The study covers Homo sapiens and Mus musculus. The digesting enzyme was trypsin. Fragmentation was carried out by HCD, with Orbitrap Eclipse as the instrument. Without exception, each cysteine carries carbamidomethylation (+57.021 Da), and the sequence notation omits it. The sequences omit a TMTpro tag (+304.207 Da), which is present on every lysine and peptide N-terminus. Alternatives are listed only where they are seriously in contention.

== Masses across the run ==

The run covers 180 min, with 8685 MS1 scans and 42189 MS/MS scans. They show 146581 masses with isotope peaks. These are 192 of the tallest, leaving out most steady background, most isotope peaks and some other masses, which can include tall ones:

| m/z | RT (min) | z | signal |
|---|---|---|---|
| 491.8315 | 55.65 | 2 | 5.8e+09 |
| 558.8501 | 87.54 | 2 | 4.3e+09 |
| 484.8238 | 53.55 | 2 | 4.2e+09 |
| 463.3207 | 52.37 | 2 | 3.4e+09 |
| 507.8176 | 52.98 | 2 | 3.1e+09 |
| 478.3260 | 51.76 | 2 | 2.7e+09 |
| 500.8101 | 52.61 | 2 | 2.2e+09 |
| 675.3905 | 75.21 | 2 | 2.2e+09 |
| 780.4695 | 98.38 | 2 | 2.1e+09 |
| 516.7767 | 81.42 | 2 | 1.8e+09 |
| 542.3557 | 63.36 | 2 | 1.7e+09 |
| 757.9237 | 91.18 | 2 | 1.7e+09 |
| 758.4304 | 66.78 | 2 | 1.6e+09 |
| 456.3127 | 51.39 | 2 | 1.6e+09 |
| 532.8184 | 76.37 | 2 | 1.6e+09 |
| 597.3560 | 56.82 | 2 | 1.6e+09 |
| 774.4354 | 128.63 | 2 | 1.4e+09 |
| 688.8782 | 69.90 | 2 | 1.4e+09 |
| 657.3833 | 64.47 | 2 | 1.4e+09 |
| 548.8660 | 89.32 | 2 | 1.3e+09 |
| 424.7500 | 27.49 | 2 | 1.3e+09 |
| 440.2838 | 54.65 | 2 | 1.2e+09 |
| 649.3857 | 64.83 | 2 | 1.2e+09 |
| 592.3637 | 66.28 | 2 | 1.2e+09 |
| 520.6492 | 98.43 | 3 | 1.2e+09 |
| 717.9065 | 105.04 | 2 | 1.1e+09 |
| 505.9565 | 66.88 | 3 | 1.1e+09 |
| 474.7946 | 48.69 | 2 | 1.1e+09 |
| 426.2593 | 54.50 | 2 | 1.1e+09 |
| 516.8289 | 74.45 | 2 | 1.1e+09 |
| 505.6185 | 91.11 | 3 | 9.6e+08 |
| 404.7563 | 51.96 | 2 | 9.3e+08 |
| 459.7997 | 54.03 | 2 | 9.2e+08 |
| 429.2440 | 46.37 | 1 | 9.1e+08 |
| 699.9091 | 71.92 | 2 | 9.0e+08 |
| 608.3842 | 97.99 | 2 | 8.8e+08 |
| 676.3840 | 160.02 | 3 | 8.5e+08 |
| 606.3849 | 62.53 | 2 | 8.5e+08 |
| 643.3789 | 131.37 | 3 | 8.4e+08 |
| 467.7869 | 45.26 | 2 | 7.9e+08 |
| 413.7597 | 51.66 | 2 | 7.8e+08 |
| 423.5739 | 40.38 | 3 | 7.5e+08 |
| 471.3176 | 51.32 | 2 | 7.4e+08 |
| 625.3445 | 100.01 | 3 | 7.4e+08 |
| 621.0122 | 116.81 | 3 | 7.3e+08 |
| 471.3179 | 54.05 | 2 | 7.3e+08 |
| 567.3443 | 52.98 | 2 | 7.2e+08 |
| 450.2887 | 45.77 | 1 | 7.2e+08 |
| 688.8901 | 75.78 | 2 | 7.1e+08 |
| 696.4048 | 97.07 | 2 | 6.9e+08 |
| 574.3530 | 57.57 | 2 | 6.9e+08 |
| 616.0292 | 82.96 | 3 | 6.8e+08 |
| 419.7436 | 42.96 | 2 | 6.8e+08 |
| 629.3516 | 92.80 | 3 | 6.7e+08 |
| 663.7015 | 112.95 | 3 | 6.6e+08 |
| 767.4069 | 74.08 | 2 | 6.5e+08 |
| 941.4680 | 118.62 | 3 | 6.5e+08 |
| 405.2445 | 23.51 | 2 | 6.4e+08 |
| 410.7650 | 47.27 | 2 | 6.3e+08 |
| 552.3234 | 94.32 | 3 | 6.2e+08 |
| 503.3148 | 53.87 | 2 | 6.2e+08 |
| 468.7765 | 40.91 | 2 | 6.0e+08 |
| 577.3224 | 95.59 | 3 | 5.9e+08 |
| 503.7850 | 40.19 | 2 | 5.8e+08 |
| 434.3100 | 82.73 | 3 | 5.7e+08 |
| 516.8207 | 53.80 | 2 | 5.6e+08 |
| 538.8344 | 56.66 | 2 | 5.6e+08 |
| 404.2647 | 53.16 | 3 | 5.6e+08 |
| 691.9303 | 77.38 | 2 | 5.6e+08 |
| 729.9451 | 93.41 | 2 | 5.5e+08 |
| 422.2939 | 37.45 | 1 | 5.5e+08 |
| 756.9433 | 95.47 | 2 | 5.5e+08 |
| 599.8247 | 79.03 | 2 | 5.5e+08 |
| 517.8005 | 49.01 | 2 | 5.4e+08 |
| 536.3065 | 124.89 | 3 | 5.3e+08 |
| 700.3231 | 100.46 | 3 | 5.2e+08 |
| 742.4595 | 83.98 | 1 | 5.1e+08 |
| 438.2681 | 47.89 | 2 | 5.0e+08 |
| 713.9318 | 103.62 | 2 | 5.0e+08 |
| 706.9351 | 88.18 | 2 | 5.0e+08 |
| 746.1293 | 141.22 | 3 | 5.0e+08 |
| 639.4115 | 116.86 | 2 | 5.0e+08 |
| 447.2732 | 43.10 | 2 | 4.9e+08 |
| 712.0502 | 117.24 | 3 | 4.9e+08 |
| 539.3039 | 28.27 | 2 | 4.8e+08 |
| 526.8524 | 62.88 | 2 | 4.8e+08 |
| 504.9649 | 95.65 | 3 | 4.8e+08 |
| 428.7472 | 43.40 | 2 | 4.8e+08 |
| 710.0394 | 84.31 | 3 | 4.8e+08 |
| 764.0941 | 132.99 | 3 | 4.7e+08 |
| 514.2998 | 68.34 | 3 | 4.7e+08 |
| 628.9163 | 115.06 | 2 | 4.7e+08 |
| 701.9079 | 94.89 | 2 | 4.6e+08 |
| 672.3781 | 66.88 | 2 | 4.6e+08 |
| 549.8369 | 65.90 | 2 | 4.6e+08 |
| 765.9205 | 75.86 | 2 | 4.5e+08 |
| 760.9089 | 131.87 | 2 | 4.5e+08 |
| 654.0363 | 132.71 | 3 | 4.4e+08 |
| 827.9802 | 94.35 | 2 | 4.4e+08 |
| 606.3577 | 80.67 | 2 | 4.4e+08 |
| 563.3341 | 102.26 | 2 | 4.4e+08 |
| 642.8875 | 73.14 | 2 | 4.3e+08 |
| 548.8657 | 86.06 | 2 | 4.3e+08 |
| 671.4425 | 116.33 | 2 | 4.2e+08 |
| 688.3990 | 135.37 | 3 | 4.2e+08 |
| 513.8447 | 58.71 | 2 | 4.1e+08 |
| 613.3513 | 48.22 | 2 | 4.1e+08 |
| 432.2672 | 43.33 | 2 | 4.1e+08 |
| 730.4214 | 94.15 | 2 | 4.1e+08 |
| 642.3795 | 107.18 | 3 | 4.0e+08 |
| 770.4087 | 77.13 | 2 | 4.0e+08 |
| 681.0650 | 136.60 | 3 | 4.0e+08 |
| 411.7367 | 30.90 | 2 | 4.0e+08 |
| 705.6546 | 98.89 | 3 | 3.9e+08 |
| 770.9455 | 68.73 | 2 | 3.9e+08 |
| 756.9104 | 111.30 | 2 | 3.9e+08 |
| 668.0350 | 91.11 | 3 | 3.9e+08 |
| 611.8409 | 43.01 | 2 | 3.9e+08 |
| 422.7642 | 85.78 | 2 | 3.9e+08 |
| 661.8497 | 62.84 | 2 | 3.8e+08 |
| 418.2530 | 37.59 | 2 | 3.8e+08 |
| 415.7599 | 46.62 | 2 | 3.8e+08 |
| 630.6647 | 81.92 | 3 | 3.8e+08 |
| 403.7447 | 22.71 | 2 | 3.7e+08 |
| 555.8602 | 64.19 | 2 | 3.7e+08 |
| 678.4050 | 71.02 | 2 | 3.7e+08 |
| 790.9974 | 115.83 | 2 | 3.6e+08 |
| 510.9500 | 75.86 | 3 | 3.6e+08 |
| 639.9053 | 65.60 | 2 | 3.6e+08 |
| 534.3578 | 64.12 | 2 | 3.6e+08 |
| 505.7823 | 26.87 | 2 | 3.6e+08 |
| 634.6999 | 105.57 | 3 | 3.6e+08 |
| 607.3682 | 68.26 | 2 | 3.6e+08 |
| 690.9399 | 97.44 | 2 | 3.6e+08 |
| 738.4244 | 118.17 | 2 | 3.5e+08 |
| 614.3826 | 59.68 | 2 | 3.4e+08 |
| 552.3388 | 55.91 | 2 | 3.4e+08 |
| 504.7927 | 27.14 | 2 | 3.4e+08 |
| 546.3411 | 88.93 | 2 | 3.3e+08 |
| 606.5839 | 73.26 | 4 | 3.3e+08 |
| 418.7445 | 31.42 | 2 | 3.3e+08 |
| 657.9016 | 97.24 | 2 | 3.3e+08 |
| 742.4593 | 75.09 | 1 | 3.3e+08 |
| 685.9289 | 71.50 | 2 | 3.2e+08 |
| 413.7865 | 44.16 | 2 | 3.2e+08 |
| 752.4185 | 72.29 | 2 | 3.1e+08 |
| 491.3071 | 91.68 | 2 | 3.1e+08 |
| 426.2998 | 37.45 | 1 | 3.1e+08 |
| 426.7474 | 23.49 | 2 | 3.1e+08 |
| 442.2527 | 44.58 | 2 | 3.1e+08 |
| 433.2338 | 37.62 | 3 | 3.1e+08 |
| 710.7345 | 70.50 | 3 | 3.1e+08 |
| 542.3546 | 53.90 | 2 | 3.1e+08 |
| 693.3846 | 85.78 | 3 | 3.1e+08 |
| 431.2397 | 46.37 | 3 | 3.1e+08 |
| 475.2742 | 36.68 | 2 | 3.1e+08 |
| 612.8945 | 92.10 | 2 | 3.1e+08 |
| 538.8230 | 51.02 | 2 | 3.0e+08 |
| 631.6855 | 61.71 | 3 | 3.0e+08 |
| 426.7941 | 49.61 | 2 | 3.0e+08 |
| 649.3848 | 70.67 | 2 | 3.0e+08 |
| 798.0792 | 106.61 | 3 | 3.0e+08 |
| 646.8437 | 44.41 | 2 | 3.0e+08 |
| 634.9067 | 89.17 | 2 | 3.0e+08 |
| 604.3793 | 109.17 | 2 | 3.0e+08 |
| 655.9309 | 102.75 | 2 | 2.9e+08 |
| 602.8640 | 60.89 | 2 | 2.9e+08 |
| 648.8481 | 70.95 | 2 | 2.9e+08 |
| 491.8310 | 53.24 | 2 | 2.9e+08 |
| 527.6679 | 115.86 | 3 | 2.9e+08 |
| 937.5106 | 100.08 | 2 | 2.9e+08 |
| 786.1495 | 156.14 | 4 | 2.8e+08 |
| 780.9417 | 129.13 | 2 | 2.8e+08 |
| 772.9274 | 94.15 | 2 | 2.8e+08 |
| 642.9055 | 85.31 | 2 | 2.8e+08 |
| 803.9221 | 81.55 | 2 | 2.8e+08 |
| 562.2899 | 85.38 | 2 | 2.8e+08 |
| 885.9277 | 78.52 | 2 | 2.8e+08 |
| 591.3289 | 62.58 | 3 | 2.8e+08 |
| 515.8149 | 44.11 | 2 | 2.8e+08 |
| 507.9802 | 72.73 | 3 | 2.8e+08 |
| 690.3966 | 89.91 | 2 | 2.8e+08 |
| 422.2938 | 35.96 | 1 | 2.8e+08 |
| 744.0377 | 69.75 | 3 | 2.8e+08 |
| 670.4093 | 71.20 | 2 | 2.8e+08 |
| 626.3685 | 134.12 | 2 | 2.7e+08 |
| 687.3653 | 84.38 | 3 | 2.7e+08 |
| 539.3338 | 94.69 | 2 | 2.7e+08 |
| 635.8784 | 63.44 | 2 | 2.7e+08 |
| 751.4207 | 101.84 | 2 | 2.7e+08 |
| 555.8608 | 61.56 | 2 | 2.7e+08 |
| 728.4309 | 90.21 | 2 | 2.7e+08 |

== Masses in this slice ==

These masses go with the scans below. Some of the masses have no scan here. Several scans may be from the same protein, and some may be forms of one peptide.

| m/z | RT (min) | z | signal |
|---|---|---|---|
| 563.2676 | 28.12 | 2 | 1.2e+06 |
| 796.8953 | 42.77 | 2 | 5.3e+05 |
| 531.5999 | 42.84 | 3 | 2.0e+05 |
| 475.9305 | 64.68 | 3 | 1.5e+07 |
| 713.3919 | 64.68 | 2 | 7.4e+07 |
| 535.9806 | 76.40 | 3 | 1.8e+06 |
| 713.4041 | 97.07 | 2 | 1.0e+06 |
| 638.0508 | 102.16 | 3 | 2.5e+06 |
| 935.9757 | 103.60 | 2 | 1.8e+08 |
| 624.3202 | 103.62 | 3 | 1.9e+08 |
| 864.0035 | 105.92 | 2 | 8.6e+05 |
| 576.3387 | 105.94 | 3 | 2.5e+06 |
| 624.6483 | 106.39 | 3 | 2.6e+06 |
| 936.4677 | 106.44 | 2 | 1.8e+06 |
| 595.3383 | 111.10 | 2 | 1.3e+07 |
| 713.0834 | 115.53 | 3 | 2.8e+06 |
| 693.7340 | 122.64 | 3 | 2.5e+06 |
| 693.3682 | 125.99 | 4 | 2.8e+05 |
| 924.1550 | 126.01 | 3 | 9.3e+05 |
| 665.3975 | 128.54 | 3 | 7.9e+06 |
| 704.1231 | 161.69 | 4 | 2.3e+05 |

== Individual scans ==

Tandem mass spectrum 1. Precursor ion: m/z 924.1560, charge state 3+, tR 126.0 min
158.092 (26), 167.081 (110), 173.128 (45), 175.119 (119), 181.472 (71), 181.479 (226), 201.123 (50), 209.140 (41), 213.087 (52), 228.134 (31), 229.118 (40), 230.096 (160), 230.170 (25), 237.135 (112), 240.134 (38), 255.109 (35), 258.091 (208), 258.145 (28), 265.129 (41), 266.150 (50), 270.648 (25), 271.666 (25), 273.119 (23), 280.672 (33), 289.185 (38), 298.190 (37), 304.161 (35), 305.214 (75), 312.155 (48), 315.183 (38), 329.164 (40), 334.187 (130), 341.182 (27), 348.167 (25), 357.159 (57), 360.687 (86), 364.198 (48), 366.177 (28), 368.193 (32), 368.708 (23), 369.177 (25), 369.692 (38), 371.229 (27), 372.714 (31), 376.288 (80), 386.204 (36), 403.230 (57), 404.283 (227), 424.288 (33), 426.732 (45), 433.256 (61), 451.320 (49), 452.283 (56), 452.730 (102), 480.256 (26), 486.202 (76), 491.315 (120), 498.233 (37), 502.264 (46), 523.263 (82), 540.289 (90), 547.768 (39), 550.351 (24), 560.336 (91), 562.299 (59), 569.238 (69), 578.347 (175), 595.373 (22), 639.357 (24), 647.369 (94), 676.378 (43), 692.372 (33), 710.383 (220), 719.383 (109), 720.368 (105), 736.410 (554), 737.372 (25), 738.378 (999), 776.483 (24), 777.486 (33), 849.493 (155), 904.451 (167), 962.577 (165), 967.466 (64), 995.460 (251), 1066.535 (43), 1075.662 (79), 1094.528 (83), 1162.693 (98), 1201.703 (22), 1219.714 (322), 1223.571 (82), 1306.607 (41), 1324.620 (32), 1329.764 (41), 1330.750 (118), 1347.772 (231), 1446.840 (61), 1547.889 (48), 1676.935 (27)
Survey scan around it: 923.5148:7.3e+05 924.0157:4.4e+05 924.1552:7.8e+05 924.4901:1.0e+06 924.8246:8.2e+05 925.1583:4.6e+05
Candidate: VSSCPCVETVQGSLLIPVHVER (firm)
Interpreted peaks: 175.119 = y1 +R; 304.161 = y2 +E; 403.230 = y3 +V; 540.289 = y4 +H; 270.648 = y4 2+; 639.357 = y5 +V; 736.410 = y6 +P; 368.708 = y6 2+; 849.493 = y7 +I; 962.577 = y8 +L; 1075.662 = y9 +L; 1162.693 = y10 +S; 1219.714 = y11 +G; 1347.772 = y12 +Q; 1446.840 = y13 +V; 1547.889 = y14 +T; 1676.935 = y15 +E; 404.283 = b1 +V; 491.315 = b2 +S; 578.347 = b3 +S; 738.378 = b4 +C; 995.460 = b6 +PC; 1094.528 = b7 +V; 1223.571 = b8 +E; 1324.620 = b9 +T; 158.092 = y1-NH3; 386.204 = y3-NH3; 523.263 = y4-NH3; 719.383 = y6-NH3; 1201.703 = y11-H2O; 1329.764 = y12-H2O; 1330.750 = y12-NH3; 560.336 = b3-H2O; 720.368 = b4-H2O; 1306.607 = b9-H2O; 376.288 = a1; 550.351 = a3; 710.383 = a4; 967.466 = a6; 1066.535 = a7; 173.128 = int(TV-CO); 201.123 = int(TV); 209.140 = int(VH-CO); 228.134 = int(VQ); 229.118 = int(VE); 230.096 = int(CP-CO); 237.135 = int(VH); 240.134 = int(GSL-H2O); 255.109 = int(QGS-H2O); 258.091 = int(CP); 258.145 = int(GSL); 273.119 = int(QGS); 334.187 = int(PVH); 348.167 = int(HVE-H2O); 357.159 = int(PCV); 366.177 = int(HVE); 371.229 = int(GSLL); 433.256 = int(PVHV); 486.202 = int(PCVE); 562.299 = int(PVHVE); 305.214 = tag ion

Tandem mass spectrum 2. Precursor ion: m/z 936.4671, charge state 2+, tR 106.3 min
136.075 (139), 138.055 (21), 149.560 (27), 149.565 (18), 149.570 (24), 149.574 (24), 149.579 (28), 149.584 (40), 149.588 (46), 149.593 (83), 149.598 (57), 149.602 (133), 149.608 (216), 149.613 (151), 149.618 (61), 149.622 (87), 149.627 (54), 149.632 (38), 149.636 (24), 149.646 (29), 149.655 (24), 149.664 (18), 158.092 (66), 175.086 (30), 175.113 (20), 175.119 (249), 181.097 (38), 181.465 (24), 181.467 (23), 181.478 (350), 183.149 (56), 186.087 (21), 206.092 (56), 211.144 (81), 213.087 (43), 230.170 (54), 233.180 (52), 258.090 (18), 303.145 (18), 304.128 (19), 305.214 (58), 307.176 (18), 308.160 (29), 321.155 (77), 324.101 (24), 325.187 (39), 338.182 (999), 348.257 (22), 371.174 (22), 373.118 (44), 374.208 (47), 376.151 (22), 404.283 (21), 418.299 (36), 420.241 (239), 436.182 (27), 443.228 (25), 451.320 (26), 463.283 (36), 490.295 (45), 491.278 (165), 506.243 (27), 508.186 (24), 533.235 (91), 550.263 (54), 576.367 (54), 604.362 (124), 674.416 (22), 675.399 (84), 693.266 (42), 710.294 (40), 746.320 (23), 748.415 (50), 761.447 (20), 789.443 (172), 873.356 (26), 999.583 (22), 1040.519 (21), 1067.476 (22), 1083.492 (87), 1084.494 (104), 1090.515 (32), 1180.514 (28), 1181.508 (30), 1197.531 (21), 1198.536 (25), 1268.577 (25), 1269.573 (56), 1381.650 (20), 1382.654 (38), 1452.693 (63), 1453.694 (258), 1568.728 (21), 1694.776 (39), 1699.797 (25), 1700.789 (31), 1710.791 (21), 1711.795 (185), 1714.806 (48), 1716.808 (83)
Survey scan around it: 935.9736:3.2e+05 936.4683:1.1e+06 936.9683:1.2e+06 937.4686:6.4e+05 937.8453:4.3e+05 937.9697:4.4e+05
Candidate: N(deam)ALANPLYCPDYR (firm)
Interpreted peaks: 175.119 = y1 +R; 338.182 = y2 +Y; 550.263 = y4 +PD; 710.294 = y5 +C; 873.356 = y6 +Y; 1083.492 = y8 +PL; 1197.531 = y9 +N; 1268.577 = y10 +A; 1381.650 = y11 +L; 1452.693 = y12 +A; 420.241 = b1 +N(deam); 491.278 = b2 +A; 604.362 = b3 +L; 675.399 = b4 +A; 789.443 = b5 +N; 999.583 = b7 +PL; 158.092 = y1-NH3; 321.155 = y2-NH3; 436.182 = y3-NH3; 533.235 = y4-NH3; 693.266 = y5-NH3; 1180.514 = y9-NH3; 463.283 = a2; 576.367 = a3; 761.447 = a5; 183.149 = int(PL-CO); 186.087 = int(AN); 211.144 = int(PL); 213.087 = int(PD); 258.090 = int(CP); 324.101 = int(YC); 325.187 = int(NPL); 373.118 = int(CPD); 374.208 = int(PLY); 376.151 = int(PDY); 746.320 = int(PLYCPD); 136.075 = Y immonium; 305.214 = tag ion; 1084.494 = y8 iso1; 1181.508 = y9-NH3 iso1; 1198.536 = y9 iso1

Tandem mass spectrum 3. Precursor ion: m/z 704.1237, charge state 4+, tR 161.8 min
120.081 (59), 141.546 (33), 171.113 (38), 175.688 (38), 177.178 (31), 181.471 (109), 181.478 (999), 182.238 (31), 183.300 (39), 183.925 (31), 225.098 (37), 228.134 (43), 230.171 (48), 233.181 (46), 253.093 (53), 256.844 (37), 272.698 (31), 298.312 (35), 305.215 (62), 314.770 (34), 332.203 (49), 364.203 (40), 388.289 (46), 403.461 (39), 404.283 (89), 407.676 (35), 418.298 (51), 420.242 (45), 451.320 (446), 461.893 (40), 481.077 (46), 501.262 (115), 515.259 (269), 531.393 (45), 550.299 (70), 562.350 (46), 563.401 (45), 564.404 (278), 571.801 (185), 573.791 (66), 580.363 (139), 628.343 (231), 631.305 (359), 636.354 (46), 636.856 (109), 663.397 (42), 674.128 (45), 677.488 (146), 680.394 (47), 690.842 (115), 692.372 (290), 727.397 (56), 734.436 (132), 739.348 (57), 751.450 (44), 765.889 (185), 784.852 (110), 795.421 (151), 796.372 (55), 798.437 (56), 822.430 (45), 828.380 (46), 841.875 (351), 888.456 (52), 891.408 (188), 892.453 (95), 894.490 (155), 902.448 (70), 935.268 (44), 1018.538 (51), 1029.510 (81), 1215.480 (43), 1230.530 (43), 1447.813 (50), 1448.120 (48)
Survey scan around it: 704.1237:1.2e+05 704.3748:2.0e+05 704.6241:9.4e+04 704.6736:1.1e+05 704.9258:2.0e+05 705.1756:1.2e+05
Candidate: VFEDVHDDFCNVQNILLK (firm)
Interpreted peaks: 451.320 = y1 +K; 564.404 = y2 +L; 677.488 = y3 +L; 404.283 = b1 +V; 680.394 = b3 +FE; 795.421 = b4 +D; 894.490 = b5 +V; 573.791 = b7 2+ +HD; 631.305 = b8 2+ +D; 784.852 = b10 2+ +FC; 841.875 = b11 2+ +N; 891.408 = b12 2+ +V; 120.081 = F immonium; 305.215 = tag ion

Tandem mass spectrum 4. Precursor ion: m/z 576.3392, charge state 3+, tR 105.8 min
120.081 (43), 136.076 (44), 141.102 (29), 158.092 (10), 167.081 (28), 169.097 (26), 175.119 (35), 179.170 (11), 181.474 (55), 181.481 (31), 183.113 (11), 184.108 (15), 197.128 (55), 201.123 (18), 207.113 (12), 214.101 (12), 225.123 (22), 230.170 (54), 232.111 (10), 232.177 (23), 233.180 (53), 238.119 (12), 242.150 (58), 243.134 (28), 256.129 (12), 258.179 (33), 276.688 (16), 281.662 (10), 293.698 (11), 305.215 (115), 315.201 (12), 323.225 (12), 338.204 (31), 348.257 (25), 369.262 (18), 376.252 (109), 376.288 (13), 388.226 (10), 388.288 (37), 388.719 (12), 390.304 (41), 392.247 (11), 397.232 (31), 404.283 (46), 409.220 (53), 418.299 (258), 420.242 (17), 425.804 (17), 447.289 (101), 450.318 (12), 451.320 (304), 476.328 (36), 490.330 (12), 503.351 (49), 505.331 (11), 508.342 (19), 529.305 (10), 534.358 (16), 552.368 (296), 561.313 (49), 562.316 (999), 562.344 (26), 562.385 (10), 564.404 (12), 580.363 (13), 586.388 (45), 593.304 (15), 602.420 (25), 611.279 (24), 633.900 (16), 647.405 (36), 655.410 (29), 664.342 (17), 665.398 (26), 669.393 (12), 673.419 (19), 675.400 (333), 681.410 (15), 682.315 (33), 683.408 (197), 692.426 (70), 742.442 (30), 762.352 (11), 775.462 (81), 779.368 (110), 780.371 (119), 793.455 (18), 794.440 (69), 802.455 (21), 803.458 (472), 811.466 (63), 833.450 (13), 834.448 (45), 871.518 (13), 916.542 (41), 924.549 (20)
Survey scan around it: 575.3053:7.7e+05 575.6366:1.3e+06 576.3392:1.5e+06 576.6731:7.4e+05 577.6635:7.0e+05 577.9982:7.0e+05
Candidate: AADLQIQMTK (firm)
Interpreted peaks: 451.320 = y1 +K; 552.368 = y2 +T; 276.688 = y2 2+; 683.408 = y3 +M; 811.466 = y4 +Q; 924.549 = y5 +I; 376.252 = b1 +A; 447.289 = b2 +A; 562.316 = b3 +D; 675.400 = b4 +L; 803.458 = b5 +Q; 916.542 = b6 +I; 534.358 = y2-H2O; 665.398 = y3-H2O; 793.455 = y4-H2O; 794.440 = y4-NH3; 397.232 = y4-H2O 2+; 348.257 = a1; 647.405 = a4; 775.462 = a5; 242.150 = int(LQ); 305.215 = tag ion

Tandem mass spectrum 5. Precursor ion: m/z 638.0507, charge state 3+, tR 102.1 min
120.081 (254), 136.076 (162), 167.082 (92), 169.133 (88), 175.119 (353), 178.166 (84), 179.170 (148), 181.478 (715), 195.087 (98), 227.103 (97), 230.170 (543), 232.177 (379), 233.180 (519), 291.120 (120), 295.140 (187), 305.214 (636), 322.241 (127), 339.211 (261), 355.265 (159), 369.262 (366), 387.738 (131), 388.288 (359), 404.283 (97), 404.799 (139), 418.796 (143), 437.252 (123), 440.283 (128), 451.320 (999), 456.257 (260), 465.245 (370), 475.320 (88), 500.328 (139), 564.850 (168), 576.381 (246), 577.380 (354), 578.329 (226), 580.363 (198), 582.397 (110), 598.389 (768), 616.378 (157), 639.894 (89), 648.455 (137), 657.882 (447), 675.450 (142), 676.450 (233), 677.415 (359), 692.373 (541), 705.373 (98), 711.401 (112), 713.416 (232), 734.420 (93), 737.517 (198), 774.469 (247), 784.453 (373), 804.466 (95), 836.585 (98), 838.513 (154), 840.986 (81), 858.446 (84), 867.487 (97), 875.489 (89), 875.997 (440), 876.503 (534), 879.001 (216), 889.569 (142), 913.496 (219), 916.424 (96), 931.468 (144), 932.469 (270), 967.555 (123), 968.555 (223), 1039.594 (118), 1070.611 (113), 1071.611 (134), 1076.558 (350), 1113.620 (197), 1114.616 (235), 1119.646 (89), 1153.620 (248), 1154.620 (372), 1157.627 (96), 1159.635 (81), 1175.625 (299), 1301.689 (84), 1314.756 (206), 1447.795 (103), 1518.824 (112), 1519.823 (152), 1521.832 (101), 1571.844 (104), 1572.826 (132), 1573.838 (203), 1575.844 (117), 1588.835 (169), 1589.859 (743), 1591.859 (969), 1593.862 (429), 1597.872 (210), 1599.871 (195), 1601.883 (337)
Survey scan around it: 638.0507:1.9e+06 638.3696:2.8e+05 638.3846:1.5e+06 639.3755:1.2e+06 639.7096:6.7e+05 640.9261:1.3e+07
Candidate: KVYEADFK (firm)
Interpreted peaks: 451.320 = y1 +K; 598.389 = y2 +F; 713.416 = y3 +D; 784.453 = y4 +A; 913.496 = y5 +E; 1076.558 = y6 +Y; 1175.625 = y7 +V; 737.517 = b1 +K; 369.262 = b1 2+; 836.585 = b2 +V; 418.796 = b2 2+; 500.328 = b3 2+ +Y; 564.850 = b4 2+ +E; 1314.756 = b6 +AD; 657.882 = b6 2+; 1157.627 = y7-H2O; 120.081 = F immonium; 136.076 = Y immonium; 305.214 = tag ion

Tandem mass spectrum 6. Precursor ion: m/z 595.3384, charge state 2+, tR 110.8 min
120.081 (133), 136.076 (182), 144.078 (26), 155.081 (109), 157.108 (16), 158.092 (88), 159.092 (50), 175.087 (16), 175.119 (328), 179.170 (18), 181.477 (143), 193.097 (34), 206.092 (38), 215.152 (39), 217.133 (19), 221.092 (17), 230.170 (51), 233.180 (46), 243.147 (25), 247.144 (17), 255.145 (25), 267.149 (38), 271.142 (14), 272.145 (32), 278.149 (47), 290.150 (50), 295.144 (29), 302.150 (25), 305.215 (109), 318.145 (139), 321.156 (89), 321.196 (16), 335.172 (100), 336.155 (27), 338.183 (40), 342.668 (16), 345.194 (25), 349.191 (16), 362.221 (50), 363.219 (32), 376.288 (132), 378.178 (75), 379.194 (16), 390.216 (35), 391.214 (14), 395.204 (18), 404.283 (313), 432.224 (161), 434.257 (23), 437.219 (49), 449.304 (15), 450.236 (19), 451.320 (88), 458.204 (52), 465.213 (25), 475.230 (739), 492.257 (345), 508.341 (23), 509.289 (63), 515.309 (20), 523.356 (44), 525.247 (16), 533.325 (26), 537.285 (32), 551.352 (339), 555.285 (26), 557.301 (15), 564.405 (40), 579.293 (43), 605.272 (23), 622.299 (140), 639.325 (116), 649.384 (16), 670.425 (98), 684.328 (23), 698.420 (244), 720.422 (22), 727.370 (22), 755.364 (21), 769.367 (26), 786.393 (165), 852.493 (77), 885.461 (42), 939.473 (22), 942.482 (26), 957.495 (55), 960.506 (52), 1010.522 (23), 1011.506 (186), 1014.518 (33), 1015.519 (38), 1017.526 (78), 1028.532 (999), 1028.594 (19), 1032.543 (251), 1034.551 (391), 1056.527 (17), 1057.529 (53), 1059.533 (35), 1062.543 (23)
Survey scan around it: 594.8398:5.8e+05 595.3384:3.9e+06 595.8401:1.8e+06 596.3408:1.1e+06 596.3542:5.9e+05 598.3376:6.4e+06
Candidate: VFFPGYR (firm)
Interpreted peaks: 175.119 = y1 +R; 338.183 = y2 +Y; 395.204 = y3 +G; 492.257 = y4 +P; 639.325 = y5 +F; 786.393 = y6 +F; 404.283 = b1 +V; 551.352 = b2 +F; 698.420 = b3 +F; 852.493 = b5 +PG; 157.108 = y1-H2O; 158.092 = y1-NH3; 321.156 = y2-NH3; 378.178 = y3-NH3; 475.230 = y4-NH3; 622.299 = y5-NH3; 769.367 = y6-NH3; 376.288 = a1; 523.356 = a2; 670.425 = a3; 155.081 = int(PG); 193.097 = int(GY-CO); 221.092 = int(GY); 267.149 = int(FF-CO); 295.144 = int(FF); 302.150 = int(FPG); 318.145 = int(PGY); 465.213 = int(FPGY); 120.081 = F immonium; 136.076 = Y immonium; 305.215 = tag ion

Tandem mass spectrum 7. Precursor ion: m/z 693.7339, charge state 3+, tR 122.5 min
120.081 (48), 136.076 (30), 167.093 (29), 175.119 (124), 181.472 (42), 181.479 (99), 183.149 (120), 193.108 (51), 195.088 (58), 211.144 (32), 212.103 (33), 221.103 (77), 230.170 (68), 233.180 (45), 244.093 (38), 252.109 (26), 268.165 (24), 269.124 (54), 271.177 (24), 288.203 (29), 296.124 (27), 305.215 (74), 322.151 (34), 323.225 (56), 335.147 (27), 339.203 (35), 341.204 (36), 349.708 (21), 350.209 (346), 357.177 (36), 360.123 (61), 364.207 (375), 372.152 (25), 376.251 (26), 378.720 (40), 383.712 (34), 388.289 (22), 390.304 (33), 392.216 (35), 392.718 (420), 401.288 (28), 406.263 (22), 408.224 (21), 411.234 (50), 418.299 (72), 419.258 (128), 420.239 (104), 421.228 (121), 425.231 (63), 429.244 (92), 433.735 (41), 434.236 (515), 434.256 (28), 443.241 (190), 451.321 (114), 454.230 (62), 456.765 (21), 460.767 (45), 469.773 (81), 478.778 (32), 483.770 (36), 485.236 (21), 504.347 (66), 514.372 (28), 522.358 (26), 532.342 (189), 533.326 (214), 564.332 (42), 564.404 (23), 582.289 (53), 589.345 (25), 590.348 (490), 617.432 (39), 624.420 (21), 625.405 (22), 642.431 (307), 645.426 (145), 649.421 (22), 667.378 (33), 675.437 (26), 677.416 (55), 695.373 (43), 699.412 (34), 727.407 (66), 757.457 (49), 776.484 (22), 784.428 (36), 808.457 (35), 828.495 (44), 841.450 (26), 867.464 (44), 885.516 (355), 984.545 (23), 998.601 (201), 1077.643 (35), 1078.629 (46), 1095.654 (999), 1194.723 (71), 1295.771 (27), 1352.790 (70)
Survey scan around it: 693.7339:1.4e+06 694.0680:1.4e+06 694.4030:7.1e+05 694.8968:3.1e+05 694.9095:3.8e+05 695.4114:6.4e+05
Candidate: LDGHGTVPLGADQILLR (firm)
Interpreted peaks: 175.119 = y1 +R; 288.203 = y2 +L; 401.288 = y3 +L; 514.372 = y4 +I; 642.431 = y5 +Q; 757.457 = y6 +D; 828.495 = y7 +A; 885.516 = y8 +G; 998.601 = y9 +L; 1095.654 = y10 +P; 1194.723 = y11 +V; 1295.771 = y12 +T; 1352.790 = y13 +G; 418.299 = b1 +L; 533.326 = b2 +D; 590.348 = b3 +G; 727.407 = b4 +H; 364.207 = b4 2+; 784.428 = b5 +G; 392.718 = b5 2+; 443.241 = b6 2+ +T; 984.545 = b7 +V; 271.177 = y2-NH3; 625.405 = y5-NH3; 434.256 = y8-H2O 2+; 1077.643 = y10-H2O; 1078.629 = y10-NH3; 383.712 = b5-H2O 2+; 867.464 = b6-H2O; 434.236 = b6-H2O 2+; 483.770 = b7-H2O 2+; 390.304 = a1; 699.412 = a4; 167.093 = int(GH-CO); 183.149 = int(PL-CO); 195.088 = int(GH); 211.144 = int(PL); 244.093 = int(DQ); 252.109 = int(GHG); 268.165 = int(PLG); 339.203 = int(PLGA); 357.177 = int(DQI); 372.152 = int(GADQ); 454.230 = int(PLGAD); 582.289 = int(PLGADQ); 305.215 = tag ion

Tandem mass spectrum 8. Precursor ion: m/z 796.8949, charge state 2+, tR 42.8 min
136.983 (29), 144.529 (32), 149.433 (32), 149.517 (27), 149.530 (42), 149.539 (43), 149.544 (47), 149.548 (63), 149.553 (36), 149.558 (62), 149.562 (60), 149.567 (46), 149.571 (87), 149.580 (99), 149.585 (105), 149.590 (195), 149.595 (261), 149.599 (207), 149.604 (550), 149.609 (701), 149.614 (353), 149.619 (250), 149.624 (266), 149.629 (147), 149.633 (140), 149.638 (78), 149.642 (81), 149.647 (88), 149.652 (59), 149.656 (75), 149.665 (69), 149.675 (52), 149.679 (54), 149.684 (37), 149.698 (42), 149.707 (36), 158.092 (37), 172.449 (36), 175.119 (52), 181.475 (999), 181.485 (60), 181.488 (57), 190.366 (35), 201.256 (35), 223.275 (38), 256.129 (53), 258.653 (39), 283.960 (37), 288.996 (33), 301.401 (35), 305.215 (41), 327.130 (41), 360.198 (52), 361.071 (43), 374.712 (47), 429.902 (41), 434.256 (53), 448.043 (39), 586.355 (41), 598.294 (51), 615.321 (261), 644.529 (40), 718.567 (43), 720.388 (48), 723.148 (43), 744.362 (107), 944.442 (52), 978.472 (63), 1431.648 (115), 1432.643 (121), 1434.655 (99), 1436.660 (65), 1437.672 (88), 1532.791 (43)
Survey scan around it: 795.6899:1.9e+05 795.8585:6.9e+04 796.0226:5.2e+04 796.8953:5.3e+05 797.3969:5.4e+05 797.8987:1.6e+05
Candidate: EQSAEEPASAGGR (good)
Interpreted peaks: 175.119 = y1 +R; 360.198 = y4 +AGG; 615.321 = y7 +PAS; 744.362 = y8 +E; 944.442 = y10 +AE; 434.256 = b1 +E; 720.388 = b4 +QSA; 978.472 = b6 +EE; 158.092 = y1-NH3; 598.294 = y7-NH3; 305.215 = tag ion

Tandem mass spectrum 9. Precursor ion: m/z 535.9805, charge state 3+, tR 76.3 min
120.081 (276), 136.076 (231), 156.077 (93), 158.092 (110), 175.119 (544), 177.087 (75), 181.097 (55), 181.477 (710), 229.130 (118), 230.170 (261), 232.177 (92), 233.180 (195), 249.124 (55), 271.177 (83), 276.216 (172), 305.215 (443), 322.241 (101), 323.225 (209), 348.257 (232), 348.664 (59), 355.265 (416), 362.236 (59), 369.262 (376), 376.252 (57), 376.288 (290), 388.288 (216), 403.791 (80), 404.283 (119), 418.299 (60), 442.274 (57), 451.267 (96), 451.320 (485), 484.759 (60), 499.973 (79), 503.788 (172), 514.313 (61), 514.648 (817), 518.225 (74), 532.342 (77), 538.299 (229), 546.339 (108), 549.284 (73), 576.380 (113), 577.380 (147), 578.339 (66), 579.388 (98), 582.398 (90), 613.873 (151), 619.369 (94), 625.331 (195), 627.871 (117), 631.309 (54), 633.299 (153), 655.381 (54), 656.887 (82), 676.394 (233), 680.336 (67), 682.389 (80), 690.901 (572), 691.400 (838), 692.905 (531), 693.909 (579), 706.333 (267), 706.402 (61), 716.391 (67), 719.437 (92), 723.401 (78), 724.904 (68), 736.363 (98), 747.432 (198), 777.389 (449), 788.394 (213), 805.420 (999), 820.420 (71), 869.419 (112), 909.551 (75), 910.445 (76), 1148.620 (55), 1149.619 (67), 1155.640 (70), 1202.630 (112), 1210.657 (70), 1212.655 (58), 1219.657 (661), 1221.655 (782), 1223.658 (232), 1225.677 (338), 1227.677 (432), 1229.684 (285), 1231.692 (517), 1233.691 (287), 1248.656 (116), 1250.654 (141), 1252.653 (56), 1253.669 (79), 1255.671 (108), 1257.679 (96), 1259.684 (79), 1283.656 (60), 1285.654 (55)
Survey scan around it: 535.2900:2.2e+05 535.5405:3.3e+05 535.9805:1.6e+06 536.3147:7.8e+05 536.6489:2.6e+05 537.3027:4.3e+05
Candidate: KPM(ox)SSYLR (good)
Interpreted peaks: 175.119 = y1 +R; 451.267 = y3 +YL; 538.299 = y4 +S; 625.331 = y5 +S; 869.419 = y7 +PM(ox); 369.262 = b1 2+ +K; 578.339 = b5 2+; 158.092 = y1-NH3; 271.177 = y2-NH3; 805.420 = y7-CH4SO; 514.648 = parent-CH4SO 3+; 136.076 = Y immonium; 305.215 = tag ion

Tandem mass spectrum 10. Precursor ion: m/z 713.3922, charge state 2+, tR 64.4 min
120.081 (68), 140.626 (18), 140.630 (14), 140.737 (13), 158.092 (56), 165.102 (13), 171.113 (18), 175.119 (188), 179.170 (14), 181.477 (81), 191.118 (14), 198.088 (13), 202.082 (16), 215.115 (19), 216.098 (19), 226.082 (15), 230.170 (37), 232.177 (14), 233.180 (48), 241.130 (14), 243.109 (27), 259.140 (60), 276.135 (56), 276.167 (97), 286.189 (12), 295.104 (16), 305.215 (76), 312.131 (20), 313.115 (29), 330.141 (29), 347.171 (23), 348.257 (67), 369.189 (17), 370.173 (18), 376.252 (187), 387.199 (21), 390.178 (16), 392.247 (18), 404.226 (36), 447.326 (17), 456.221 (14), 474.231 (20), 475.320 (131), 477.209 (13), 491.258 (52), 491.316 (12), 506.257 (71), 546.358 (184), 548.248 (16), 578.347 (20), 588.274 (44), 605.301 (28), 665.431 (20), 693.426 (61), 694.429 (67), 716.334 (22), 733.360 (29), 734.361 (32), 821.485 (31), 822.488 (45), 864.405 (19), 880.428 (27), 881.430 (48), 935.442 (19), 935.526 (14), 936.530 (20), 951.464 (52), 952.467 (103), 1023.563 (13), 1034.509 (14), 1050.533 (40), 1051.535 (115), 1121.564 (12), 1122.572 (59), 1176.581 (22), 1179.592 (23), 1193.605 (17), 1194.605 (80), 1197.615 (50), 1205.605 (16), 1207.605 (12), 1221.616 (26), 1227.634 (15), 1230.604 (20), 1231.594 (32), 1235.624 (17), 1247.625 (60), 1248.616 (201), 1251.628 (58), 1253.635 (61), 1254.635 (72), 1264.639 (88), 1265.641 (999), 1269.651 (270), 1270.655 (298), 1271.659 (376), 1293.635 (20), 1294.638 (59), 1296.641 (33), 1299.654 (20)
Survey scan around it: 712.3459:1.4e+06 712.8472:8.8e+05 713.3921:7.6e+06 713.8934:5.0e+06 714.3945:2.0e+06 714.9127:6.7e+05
Candidate: AVAFQNSQTR (firm)
Interpreted peaks: 175.119 = y1 +R; 276.167 = y2 +T; 404.226 = y3 +Q; 491.258 = y4 +S; 605.301 = y5 +N; 733.360 = y6 +Q; 880.428 = y7 +F; 951.464 = y8 +A; 1050.533 = y9 +V; 376.252 = b1 +A; 475.320 = b2 +V; 546.358 = b3 +A; 693.426 = b4 +F; 821.485 = b5 +Q; 935.526 = b6 +N; 158.092 = y1-NH3; 259.140 = y2-NH3; 387.199 = y3-NH3; 474.231 = y4-NH3; 588.274 = y5-NH3; 716.334 = y6-NH3; 348.257 = a1; 447.326 = a2; 665.431 = a4; 312.131 = int(QNS-H2O); 330.141 = int(QNS); 347.171 = int(AFQ); 390.178 = int(FQN); 477.209 = int(FQNS); 120.081 = F immonium; 305.215 = tag ion

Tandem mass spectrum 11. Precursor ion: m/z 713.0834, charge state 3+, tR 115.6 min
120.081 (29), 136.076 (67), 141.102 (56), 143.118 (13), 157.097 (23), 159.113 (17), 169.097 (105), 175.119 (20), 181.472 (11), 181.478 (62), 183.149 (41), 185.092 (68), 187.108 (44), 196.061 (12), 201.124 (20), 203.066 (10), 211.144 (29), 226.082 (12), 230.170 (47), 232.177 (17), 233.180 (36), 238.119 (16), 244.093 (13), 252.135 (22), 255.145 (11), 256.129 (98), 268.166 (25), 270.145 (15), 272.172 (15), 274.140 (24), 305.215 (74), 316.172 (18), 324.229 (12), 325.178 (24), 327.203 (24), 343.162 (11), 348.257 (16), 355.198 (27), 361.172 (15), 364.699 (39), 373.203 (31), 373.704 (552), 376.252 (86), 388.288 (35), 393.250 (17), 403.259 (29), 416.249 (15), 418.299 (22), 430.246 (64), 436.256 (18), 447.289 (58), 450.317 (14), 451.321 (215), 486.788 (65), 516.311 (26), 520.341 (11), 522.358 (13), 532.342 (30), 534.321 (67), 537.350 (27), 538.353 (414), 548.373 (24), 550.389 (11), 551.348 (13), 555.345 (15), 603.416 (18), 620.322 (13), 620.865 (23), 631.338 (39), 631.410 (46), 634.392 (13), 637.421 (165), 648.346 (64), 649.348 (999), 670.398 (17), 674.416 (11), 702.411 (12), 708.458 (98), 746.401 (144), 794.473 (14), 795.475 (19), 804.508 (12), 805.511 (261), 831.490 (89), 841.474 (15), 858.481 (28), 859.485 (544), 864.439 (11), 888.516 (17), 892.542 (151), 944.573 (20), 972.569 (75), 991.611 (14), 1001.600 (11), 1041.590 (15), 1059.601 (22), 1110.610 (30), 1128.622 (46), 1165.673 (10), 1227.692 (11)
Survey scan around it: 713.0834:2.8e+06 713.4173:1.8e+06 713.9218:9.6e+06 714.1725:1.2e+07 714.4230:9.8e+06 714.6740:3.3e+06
Candidate: AASDPLLSSVSPAVSK (firm)
Interpreted peaks: 451.321 = y1 +K; 538.353 = y2 +S; 637.421 = y3 +V; 708.458 = y4 +A; 805.511 = y5 +P; 403.259 = y5 2+; 892.542 = y6 +S; 991.611 = y7 +V; 1165.673 = y9 +SS; 376.252 = b1 +A; 447.289 = b2 +A; 534.321 = b3 +S; 649.348 = b4 +D; 746.401 = b5 +P; 859.485 = b6 +L; 972.569 = b7 +L; 1059.601 = b8 +S; 520.341 = y2-H2O; 516.311 = b3-H2O; 631.338 = b4-H2O; 841.474 = b6-H2O; 1041.590 = b8-H2O; 1128.622 = b9-H2O; 1227.692 = b10-H2O; 348.257 = a1; 831.490 = a6; 944.573 = a7; 141.102 = int(PA-CO); 157.097 = int(SP-CO); 159.113 = int(SV-CO); 169.097 = int(PA); 183.149 = int(PL-CO); 185.092 = int(SP); 187.108 = int(SV); 201.124 = int(LS); 203.066 = int(SD); 211.144 = int(PL); 238.119 = int(SPA-H2O); 256.129 = int(SPA); 268.166 = int(PAV); 274.140 = int(SSV); 324.229 = int(PLL); 355.198 = int(VSPA); 361.172 = int(SSVS); 305.215 = tag ion

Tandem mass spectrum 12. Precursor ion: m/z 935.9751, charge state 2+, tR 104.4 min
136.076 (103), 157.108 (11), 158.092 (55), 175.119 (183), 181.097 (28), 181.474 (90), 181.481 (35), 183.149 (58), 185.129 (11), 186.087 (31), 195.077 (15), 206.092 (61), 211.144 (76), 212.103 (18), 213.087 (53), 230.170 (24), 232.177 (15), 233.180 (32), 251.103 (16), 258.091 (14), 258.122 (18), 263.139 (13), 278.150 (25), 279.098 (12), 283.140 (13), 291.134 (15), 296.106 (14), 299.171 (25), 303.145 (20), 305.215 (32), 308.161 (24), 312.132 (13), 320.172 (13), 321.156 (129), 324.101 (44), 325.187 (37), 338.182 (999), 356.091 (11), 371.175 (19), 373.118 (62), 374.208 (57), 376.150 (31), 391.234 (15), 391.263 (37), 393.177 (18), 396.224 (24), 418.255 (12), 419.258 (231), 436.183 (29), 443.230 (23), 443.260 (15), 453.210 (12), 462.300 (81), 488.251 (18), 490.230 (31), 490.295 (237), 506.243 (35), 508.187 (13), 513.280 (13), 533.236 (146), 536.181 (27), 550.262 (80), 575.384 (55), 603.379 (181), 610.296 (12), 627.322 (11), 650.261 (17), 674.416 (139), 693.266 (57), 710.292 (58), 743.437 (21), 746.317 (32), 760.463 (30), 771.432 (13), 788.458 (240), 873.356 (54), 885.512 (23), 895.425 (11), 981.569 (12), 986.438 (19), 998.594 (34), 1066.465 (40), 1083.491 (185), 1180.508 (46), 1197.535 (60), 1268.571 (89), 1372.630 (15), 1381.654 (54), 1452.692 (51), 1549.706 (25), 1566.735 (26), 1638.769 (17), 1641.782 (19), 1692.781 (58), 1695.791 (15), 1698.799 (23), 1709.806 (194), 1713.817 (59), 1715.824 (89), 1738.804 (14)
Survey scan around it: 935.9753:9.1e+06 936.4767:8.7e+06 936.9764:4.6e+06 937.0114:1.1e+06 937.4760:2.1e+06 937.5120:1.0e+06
Relative to scan 2, this peptide measures about 0.98 Da lighter. The peaks in common include that scan's y4, y5, y6, y8, y9, y10, y11 and y12. Shifted by that mass: scan 2's b1 to 419.258, b2 to 490.295, b3 to 603.379, b4 to 674.416, b5 to 788.458.
Candidate: NALANPLYCPDYR (firm)
Interpreted peaks: 175.119 = y1 +R; 338.182 = y2 +Y; 453.210 = y3 +D; 550.262 = y4 +P; 710.292 = y5 +C; 873.356 = y6 +Y; 986.438 = y7 +L; 1083.491 = y8 +P; 1197.535 = y9 +N; 1268.571 = y10 +A; 1381.654 = y11 +L; 1452.692 = y12 +A; 419.258 = b1 +N; 490.295 = b2 +A; 603.379 = b3 +L; 674.416 = b4 +A; 788.458 = b5 +N; 885.512 = b6 +P; 998.594 = b7 +L; 157.108 = y1-H2O; 158.092 = y1-NH3; 320.172 = y2-H2O; 321.156 = y2-NH3; 436.183 = y3-NH3; 533.236 = y4-NH3; 693.266 = y5-NH3; 1066.465 = y8-NH3; 1180.508 = y9-NH3; 771.432 = b5-NH3; 981.569 = b7-NH3; 391.263 = a1; 462.300 = a2; 575.384 = a3; 760.463 = a5; 183.149 = int(PL-CO); 185.129 = int(AL); 186.087 = int(AN); 211.144 = int(PL); 212.103 = int(NP); 213.087 = int(PD); 251.103 = int(DY-CO); 258.091 = int(CP); 279.098 = int(DY); 283.140 = int(ANP); 296.106 = int(YC-CO); 299.171 = int(LAN); 324.101 = int(YC); 325.187 = int(NPL); 373.118 = int(CPD); 374.208 = int(PLY); 376.150 = int(PDY); 396.224 = int(LANP); 488.251 = int(NPLY); 536.181 = int(YCPD); 746.317 = int(PLYCPD); 136.076 = Y immonium; 305.215 = tag ion

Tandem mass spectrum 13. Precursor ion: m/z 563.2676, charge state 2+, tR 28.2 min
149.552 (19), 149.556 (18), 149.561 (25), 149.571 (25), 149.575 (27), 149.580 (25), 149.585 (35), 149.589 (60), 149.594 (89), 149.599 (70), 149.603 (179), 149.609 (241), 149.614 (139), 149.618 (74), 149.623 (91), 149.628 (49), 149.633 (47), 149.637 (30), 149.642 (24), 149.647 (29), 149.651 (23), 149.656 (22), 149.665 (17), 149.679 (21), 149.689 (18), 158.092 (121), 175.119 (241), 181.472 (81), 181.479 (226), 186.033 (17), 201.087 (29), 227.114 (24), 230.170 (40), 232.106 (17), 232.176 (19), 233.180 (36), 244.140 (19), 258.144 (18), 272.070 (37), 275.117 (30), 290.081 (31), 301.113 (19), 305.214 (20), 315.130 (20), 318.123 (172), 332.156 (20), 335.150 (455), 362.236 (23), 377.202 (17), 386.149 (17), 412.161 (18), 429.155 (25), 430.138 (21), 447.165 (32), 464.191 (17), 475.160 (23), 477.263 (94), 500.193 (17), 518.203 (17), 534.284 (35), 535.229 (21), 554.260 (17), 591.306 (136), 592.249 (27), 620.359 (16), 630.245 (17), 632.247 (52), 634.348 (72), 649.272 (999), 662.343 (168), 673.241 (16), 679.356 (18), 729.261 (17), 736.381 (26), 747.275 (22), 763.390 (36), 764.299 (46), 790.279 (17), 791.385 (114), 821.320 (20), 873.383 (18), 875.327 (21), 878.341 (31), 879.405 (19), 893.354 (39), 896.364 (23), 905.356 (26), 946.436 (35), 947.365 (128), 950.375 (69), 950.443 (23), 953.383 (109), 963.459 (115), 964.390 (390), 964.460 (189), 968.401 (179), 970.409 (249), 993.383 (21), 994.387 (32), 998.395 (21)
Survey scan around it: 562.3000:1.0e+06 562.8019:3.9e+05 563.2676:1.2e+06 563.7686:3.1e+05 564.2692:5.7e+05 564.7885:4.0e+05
Candidate: GDGGAECR (firm)
Interpreted peaks: 175.119 = y1 +R; 335.150 = y2 +C; 464.191 = y3 +E; 535.229 = y4 +A; 592.249 = y5 +G; 649.272 = y6 +G; 764.299 = y7 +D; 362.236 = b1 +G; 477.263 = b2 +D; 534.284 = b3 +G; 591.306 = b4 +G; 662.343 = b5 +A; 791.385 = b6 +E; 158.092 = y1-NH3; 318.123 = y2-NH3; 447.165 = y3-NH3; 518.203 = y4-NH3; 632.247 = y6-NH3; 747.275 = y7-NH3; 634.348 = a5; 763.390 = a6; 554.260 = parent-H2O 2+; 301.113 = int(DGGA); 315.130 = int(GGAE); 305.214 = tag ion

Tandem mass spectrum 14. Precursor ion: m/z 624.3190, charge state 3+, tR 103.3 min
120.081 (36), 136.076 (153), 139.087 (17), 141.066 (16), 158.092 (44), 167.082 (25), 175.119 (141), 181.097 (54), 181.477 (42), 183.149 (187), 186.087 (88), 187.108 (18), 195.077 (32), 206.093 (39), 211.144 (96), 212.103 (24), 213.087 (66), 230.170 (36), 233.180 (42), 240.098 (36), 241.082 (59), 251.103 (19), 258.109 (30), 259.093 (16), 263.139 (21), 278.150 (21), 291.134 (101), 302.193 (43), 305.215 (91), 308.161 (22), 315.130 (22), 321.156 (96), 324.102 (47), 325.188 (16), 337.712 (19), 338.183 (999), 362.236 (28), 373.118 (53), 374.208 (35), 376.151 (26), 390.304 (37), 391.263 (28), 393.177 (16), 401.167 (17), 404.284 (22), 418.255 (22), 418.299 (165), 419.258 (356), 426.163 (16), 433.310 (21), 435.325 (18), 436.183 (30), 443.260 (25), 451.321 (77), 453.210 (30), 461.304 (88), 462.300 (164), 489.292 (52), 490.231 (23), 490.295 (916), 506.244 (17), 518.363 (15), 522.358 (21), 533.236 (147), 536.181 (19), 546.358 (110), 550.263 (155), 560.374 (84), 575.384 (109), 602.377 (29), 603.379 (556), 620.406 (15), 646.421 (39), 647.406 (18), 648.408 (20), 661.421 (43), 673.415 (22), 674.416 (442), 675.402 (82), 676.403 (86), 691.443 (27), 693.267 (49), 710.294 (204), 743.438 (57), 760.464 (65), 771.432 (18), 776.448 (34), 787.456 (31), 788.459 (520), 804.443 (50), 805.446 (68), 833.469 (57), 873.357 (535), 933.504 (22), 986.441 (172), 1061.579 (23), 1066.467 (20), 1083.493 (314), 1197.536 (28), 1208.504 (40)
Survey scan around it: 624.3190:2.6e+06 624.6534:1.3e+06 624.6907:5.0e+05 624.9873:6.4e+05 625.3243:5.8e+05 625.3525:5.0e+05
The same neutral mass as scan 12, at another charge. Shared peaks include scan 12's y2, y3, y4, y5, y6, y7, y8 and y9.
Candidate: NALANPLYCPDYR (firm)
Interpreted peaks: 175.119 = y1 +R; 338.183 = y2 +Y; 453.210 = y3 +D; 550.263 = y4 +P; 710.294 = y5 +C; 873.357 = y6 +Y; 986.441 = y7 +L; 1083.493 = y8 +P; 1197.536 = y9 +N; 419.258 = b1 +N; 490.295 = b2 +A; 603.379 = b3 +L; 674.416 = b4 +A; 788.459 = b5 +N; 158.092 = y1-NH3; 321.156 = y2-NH3; 436.183 = y3-NH3; 533.236 = y4-NH3; 693.267 = y5-NH3; 1066.467 = y8-NH3; 771.432 = b5-NH3; 391.263 = a1; 462.300 = a2; 575.384 = a3; 646.421 = a4; 760.464 = a5; 183.149 = int(PL-CO); 186.087 = int(AN); 211.144 = int(PL); 212.103 = int(NP); 213.087 = int(PD); 324.102 = int(YC); 325.188 = int(NPL); 373.118 = int(CPD); 374.208 = int(PLY); 376.151 = int(PDY); 536.181 = int(YCPD); 136.076 = Y immonium; 305.215 = tag ion

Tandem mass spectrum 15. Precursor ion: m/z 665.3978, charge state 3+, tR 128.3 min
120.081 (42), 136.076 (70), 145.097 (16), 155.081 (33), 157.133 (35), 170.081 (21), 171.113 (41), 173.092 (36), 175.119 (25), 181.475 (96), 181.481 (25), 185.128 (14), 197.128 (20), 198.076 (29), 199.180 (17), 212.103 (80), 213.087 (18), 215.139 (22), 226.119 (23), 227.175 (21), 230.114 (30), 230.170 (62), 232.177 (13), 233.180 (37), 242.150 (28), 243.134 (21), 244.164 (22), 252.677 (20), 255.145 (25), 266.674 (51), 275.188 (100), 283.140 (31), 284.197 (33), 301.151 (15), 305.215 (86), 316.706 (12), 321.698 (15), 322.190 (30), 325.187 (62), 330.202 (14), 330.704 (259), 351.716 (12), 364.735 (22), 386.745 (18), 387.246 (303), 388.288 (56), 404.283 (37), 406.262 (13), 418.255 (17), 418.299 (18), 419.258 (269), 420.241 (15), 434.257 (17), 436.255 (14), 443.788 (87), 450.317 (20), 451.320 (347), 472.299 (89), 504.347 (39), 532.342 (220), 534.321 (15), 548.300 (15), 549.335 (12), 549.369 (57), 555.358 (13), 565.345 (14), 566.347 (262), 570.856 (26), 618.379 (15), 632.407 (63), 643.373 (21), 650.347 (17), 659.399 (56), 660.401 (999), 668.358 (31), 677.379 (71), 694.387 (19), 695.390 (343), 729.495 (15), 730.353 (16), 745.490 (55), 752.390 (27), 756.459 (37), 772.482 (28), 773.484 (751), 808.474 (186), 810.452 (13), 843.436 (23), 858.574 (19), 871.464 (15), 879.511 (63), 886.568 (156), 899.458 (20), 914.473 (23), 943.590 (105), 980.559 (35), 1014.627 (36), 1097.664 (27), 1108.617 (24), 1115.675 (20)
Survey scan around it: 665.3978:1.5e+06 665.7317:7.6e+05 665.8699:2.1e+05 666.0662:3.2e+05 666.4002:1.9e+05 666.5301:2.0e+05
Candidate: NLQLLGATAIEDK (firm)
Interpreted peaks: 451.320 = y1 +K; 566.347 = y2 +D; 695.390 = y3 +E; 808.474 = y4 +I; 879.511 = y5 +A; 980.559 = y6 +T; 1108.617 = y8 +GA; 419.258 = b1 +N; 532.342 = b2 +L; 660.401 = b3 +Q; 773.484 = b4 +L; 886.568 = b5 +L; 943.590 = b6 +G; 1014.627 = b7 +A; 1115.675 = b8 +T; 677.379 = y3-H2O; 643.373 = b3-NH3; 756.459 = b4-NH3; 1097.664 = b8-H2O; 504.347 = a2; 632.407 = a3; 745.490 = a4; 858.574 = a5; 659.399 = parent-H2O 3+; 145.097 = int(AT-CO); 155.081 = int(AT-H2O); 157.133 = int(AI-CO); 171.113 = int(LG); 173.092 = int(AT); 185.128 = int(AI); 199.180 = int(LL-CO); 212.103 = int(GAT-H2O); 215.139 = int(IE-CO); 227.175 = int(LL); 230.114 = int(GAT); 242.150 = int(LQ); 243.134 = int(IE); 284.197 = int(LLG); 301.151 = int(GATA); 305.215 = tag ion

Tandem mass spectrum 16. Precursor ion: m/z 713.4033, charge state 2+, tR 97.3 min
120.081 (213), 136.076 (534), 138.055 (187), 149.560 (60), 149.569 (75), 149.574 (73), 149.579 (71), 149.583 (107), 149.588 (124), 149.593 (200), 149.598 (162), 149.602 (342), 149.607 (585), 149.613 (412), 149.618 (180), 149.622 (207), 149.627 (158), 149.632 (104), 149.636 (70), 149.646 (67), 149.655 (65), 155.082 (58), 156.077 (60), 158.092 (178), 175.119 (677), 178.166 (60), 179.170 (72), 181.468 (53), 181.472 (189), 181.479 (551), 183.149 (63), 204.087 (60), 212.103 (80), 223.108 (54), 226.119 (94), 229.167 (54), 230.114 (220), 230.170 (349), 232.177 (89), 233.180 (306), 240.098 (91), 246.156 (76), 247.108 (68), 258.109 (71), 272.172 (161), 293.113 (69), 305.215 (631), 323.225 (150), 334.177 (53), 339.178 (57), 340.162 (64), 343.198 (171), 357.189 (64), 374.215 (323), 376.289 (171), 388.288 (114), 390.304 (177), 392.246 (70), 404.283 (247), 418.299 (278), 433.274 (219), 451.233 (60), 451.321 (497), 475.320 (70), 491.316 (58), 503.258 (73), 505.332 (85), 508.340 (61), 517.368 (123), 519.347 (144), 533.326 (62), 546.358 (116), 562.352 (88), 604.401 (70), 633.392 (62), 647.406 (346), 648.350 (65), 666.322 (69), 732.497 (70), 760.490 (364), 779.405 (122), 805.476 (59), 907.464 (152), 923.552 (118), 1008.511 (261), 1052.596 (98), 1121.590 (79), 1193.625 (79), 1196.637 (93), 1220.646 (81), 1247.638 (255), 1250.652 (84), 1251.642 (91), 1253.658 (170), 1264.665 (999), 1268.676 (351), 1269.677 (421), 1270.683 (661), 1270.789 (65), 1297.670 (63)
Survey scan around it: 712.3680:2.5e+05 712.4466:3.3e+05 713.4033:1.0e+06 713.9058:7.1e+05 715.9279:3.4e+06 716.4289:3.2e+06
Candidate: LTQLYEQAR (firm)
Interpreted peaks: 175.119 = y1 +R; 246.156 = y2 +A; 374.215 = y3 +Q; 503.258 = y4 +E; 666.322 = y5 +Y; 779.405 = y6 +L; 907.464 = y7 +Q; 1008.511 = y8 +T; 418.299 = b1 +L; 519.347 = b2 +T; 647.406 = b3 +Q; 760.490 = b4 +L; 923.552 = b5 +Y; 1052.596 = b6 +E; 158.092 = y1-NH3; 357.189 = y3-NH3; 390.304 = a1; 732.497 = a4; 343.198 = int(TQL); 136.076 = Y immonium; 305.215 = tag ion

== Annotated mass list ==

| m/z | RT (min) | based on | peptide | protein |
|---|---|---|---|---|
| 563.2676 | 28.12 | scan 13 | GDGGAECR | Gcfc2 |
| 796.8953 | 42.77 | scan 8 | EQSAEEPASAGGR | Gcfc2 |
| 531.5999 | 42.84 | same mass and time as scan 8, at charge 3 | EQSAEEPASAGGR | Gcfc2 |
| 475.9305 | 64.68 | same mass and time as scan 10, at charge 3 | AVAFQNSQTR | Uqcrc2 |
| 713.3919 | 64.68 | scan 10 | AVAFQNSQTR | Uqcrc2 |
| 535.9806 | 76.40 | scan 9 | KPM(ox)SSYLR | Tfam |
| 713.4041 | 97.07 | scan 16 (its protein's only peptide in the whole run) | LTQLYEQAR | Fermt3 (rests on one peptide) |
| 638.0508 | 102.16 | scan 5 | KVYEADFK | Tfam |
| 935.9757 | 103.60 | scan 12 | NALANPLYCPDYR | Uqcrc2 |
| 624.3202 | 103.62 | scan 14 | NALANPLYCPDYR | Uqcrc2 |
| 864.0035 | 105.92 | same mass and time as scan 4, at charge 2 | AADLQIQMTK | Bcat2 |
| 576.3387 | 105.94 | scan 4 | AADLQIQMTK | Bcat2 |
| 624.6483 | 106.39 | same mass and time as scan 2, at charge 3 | N(deam)ALANPLYCPDYR | Uqcrc2 |
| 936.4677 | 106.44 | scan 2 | N(deam)ALANPLYCPDYR | Uqcrc2 |
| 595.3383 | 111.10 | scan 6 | VFFPGYR | Plxnb1 |
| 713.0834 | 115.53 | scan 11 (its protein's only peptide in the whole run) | AASDPLLSSVSPAVSK | Tfe3 (rests on one peptide) |
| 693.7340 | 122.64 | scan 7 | LDGHGTVPLGADQILLR | Atp8a1 |
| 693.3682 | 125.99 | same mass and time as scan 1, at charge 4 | VSSCPCVETVQGSLLIPVHVER | Plxnb1 |
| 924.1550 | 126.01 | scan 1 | VSSCPCVETVQGSLLIPVHVER | Plxnb1 |
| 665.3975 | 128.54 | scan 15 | NLQLLGATAIEDK | Atp8a1 (or a close relative) |
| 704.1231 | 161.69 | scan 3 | VFEDVHDDFCNVQNILLK | Gcfc2 |

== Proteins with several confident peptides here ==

- Scans 1 and 6: 2 peptides of Plexin-B1 (Plxnb1, Q8CJH3). These scans cover residues 908-929 and 1559-1565 of its 2119 residues.
- Scans 2, 10, 12 and 14: 2 peptides of Cytochrome b-c1 complex subunit 2, mitochondrial (Uqcrc2, Q9DB77). These scans cover residues 163-172 and 184-196 of its 453 residues.
- Scans 3, 8 and 13: 3 peptides of Intron Large complex component GCFC2 (Gcfc2, Q8BKT3). These scans cover residues 28-40, 73-80 and 445-462 of its 769 residues.
- Scans 5 and 9: 2 peptides of Transcription factor A, mitochondrial (Tfam, P40630). These scans cover residues 51-58 and 96-103 of its 243 residues.
- Scans 7 and 15: 2 peptides of Phospholipid-transporting ATPase IA (Atp8a1, P70704). These scans cover residues 237-253 and 650-662 of its 1164 residues. 1 of the peptides could also come from a close relative.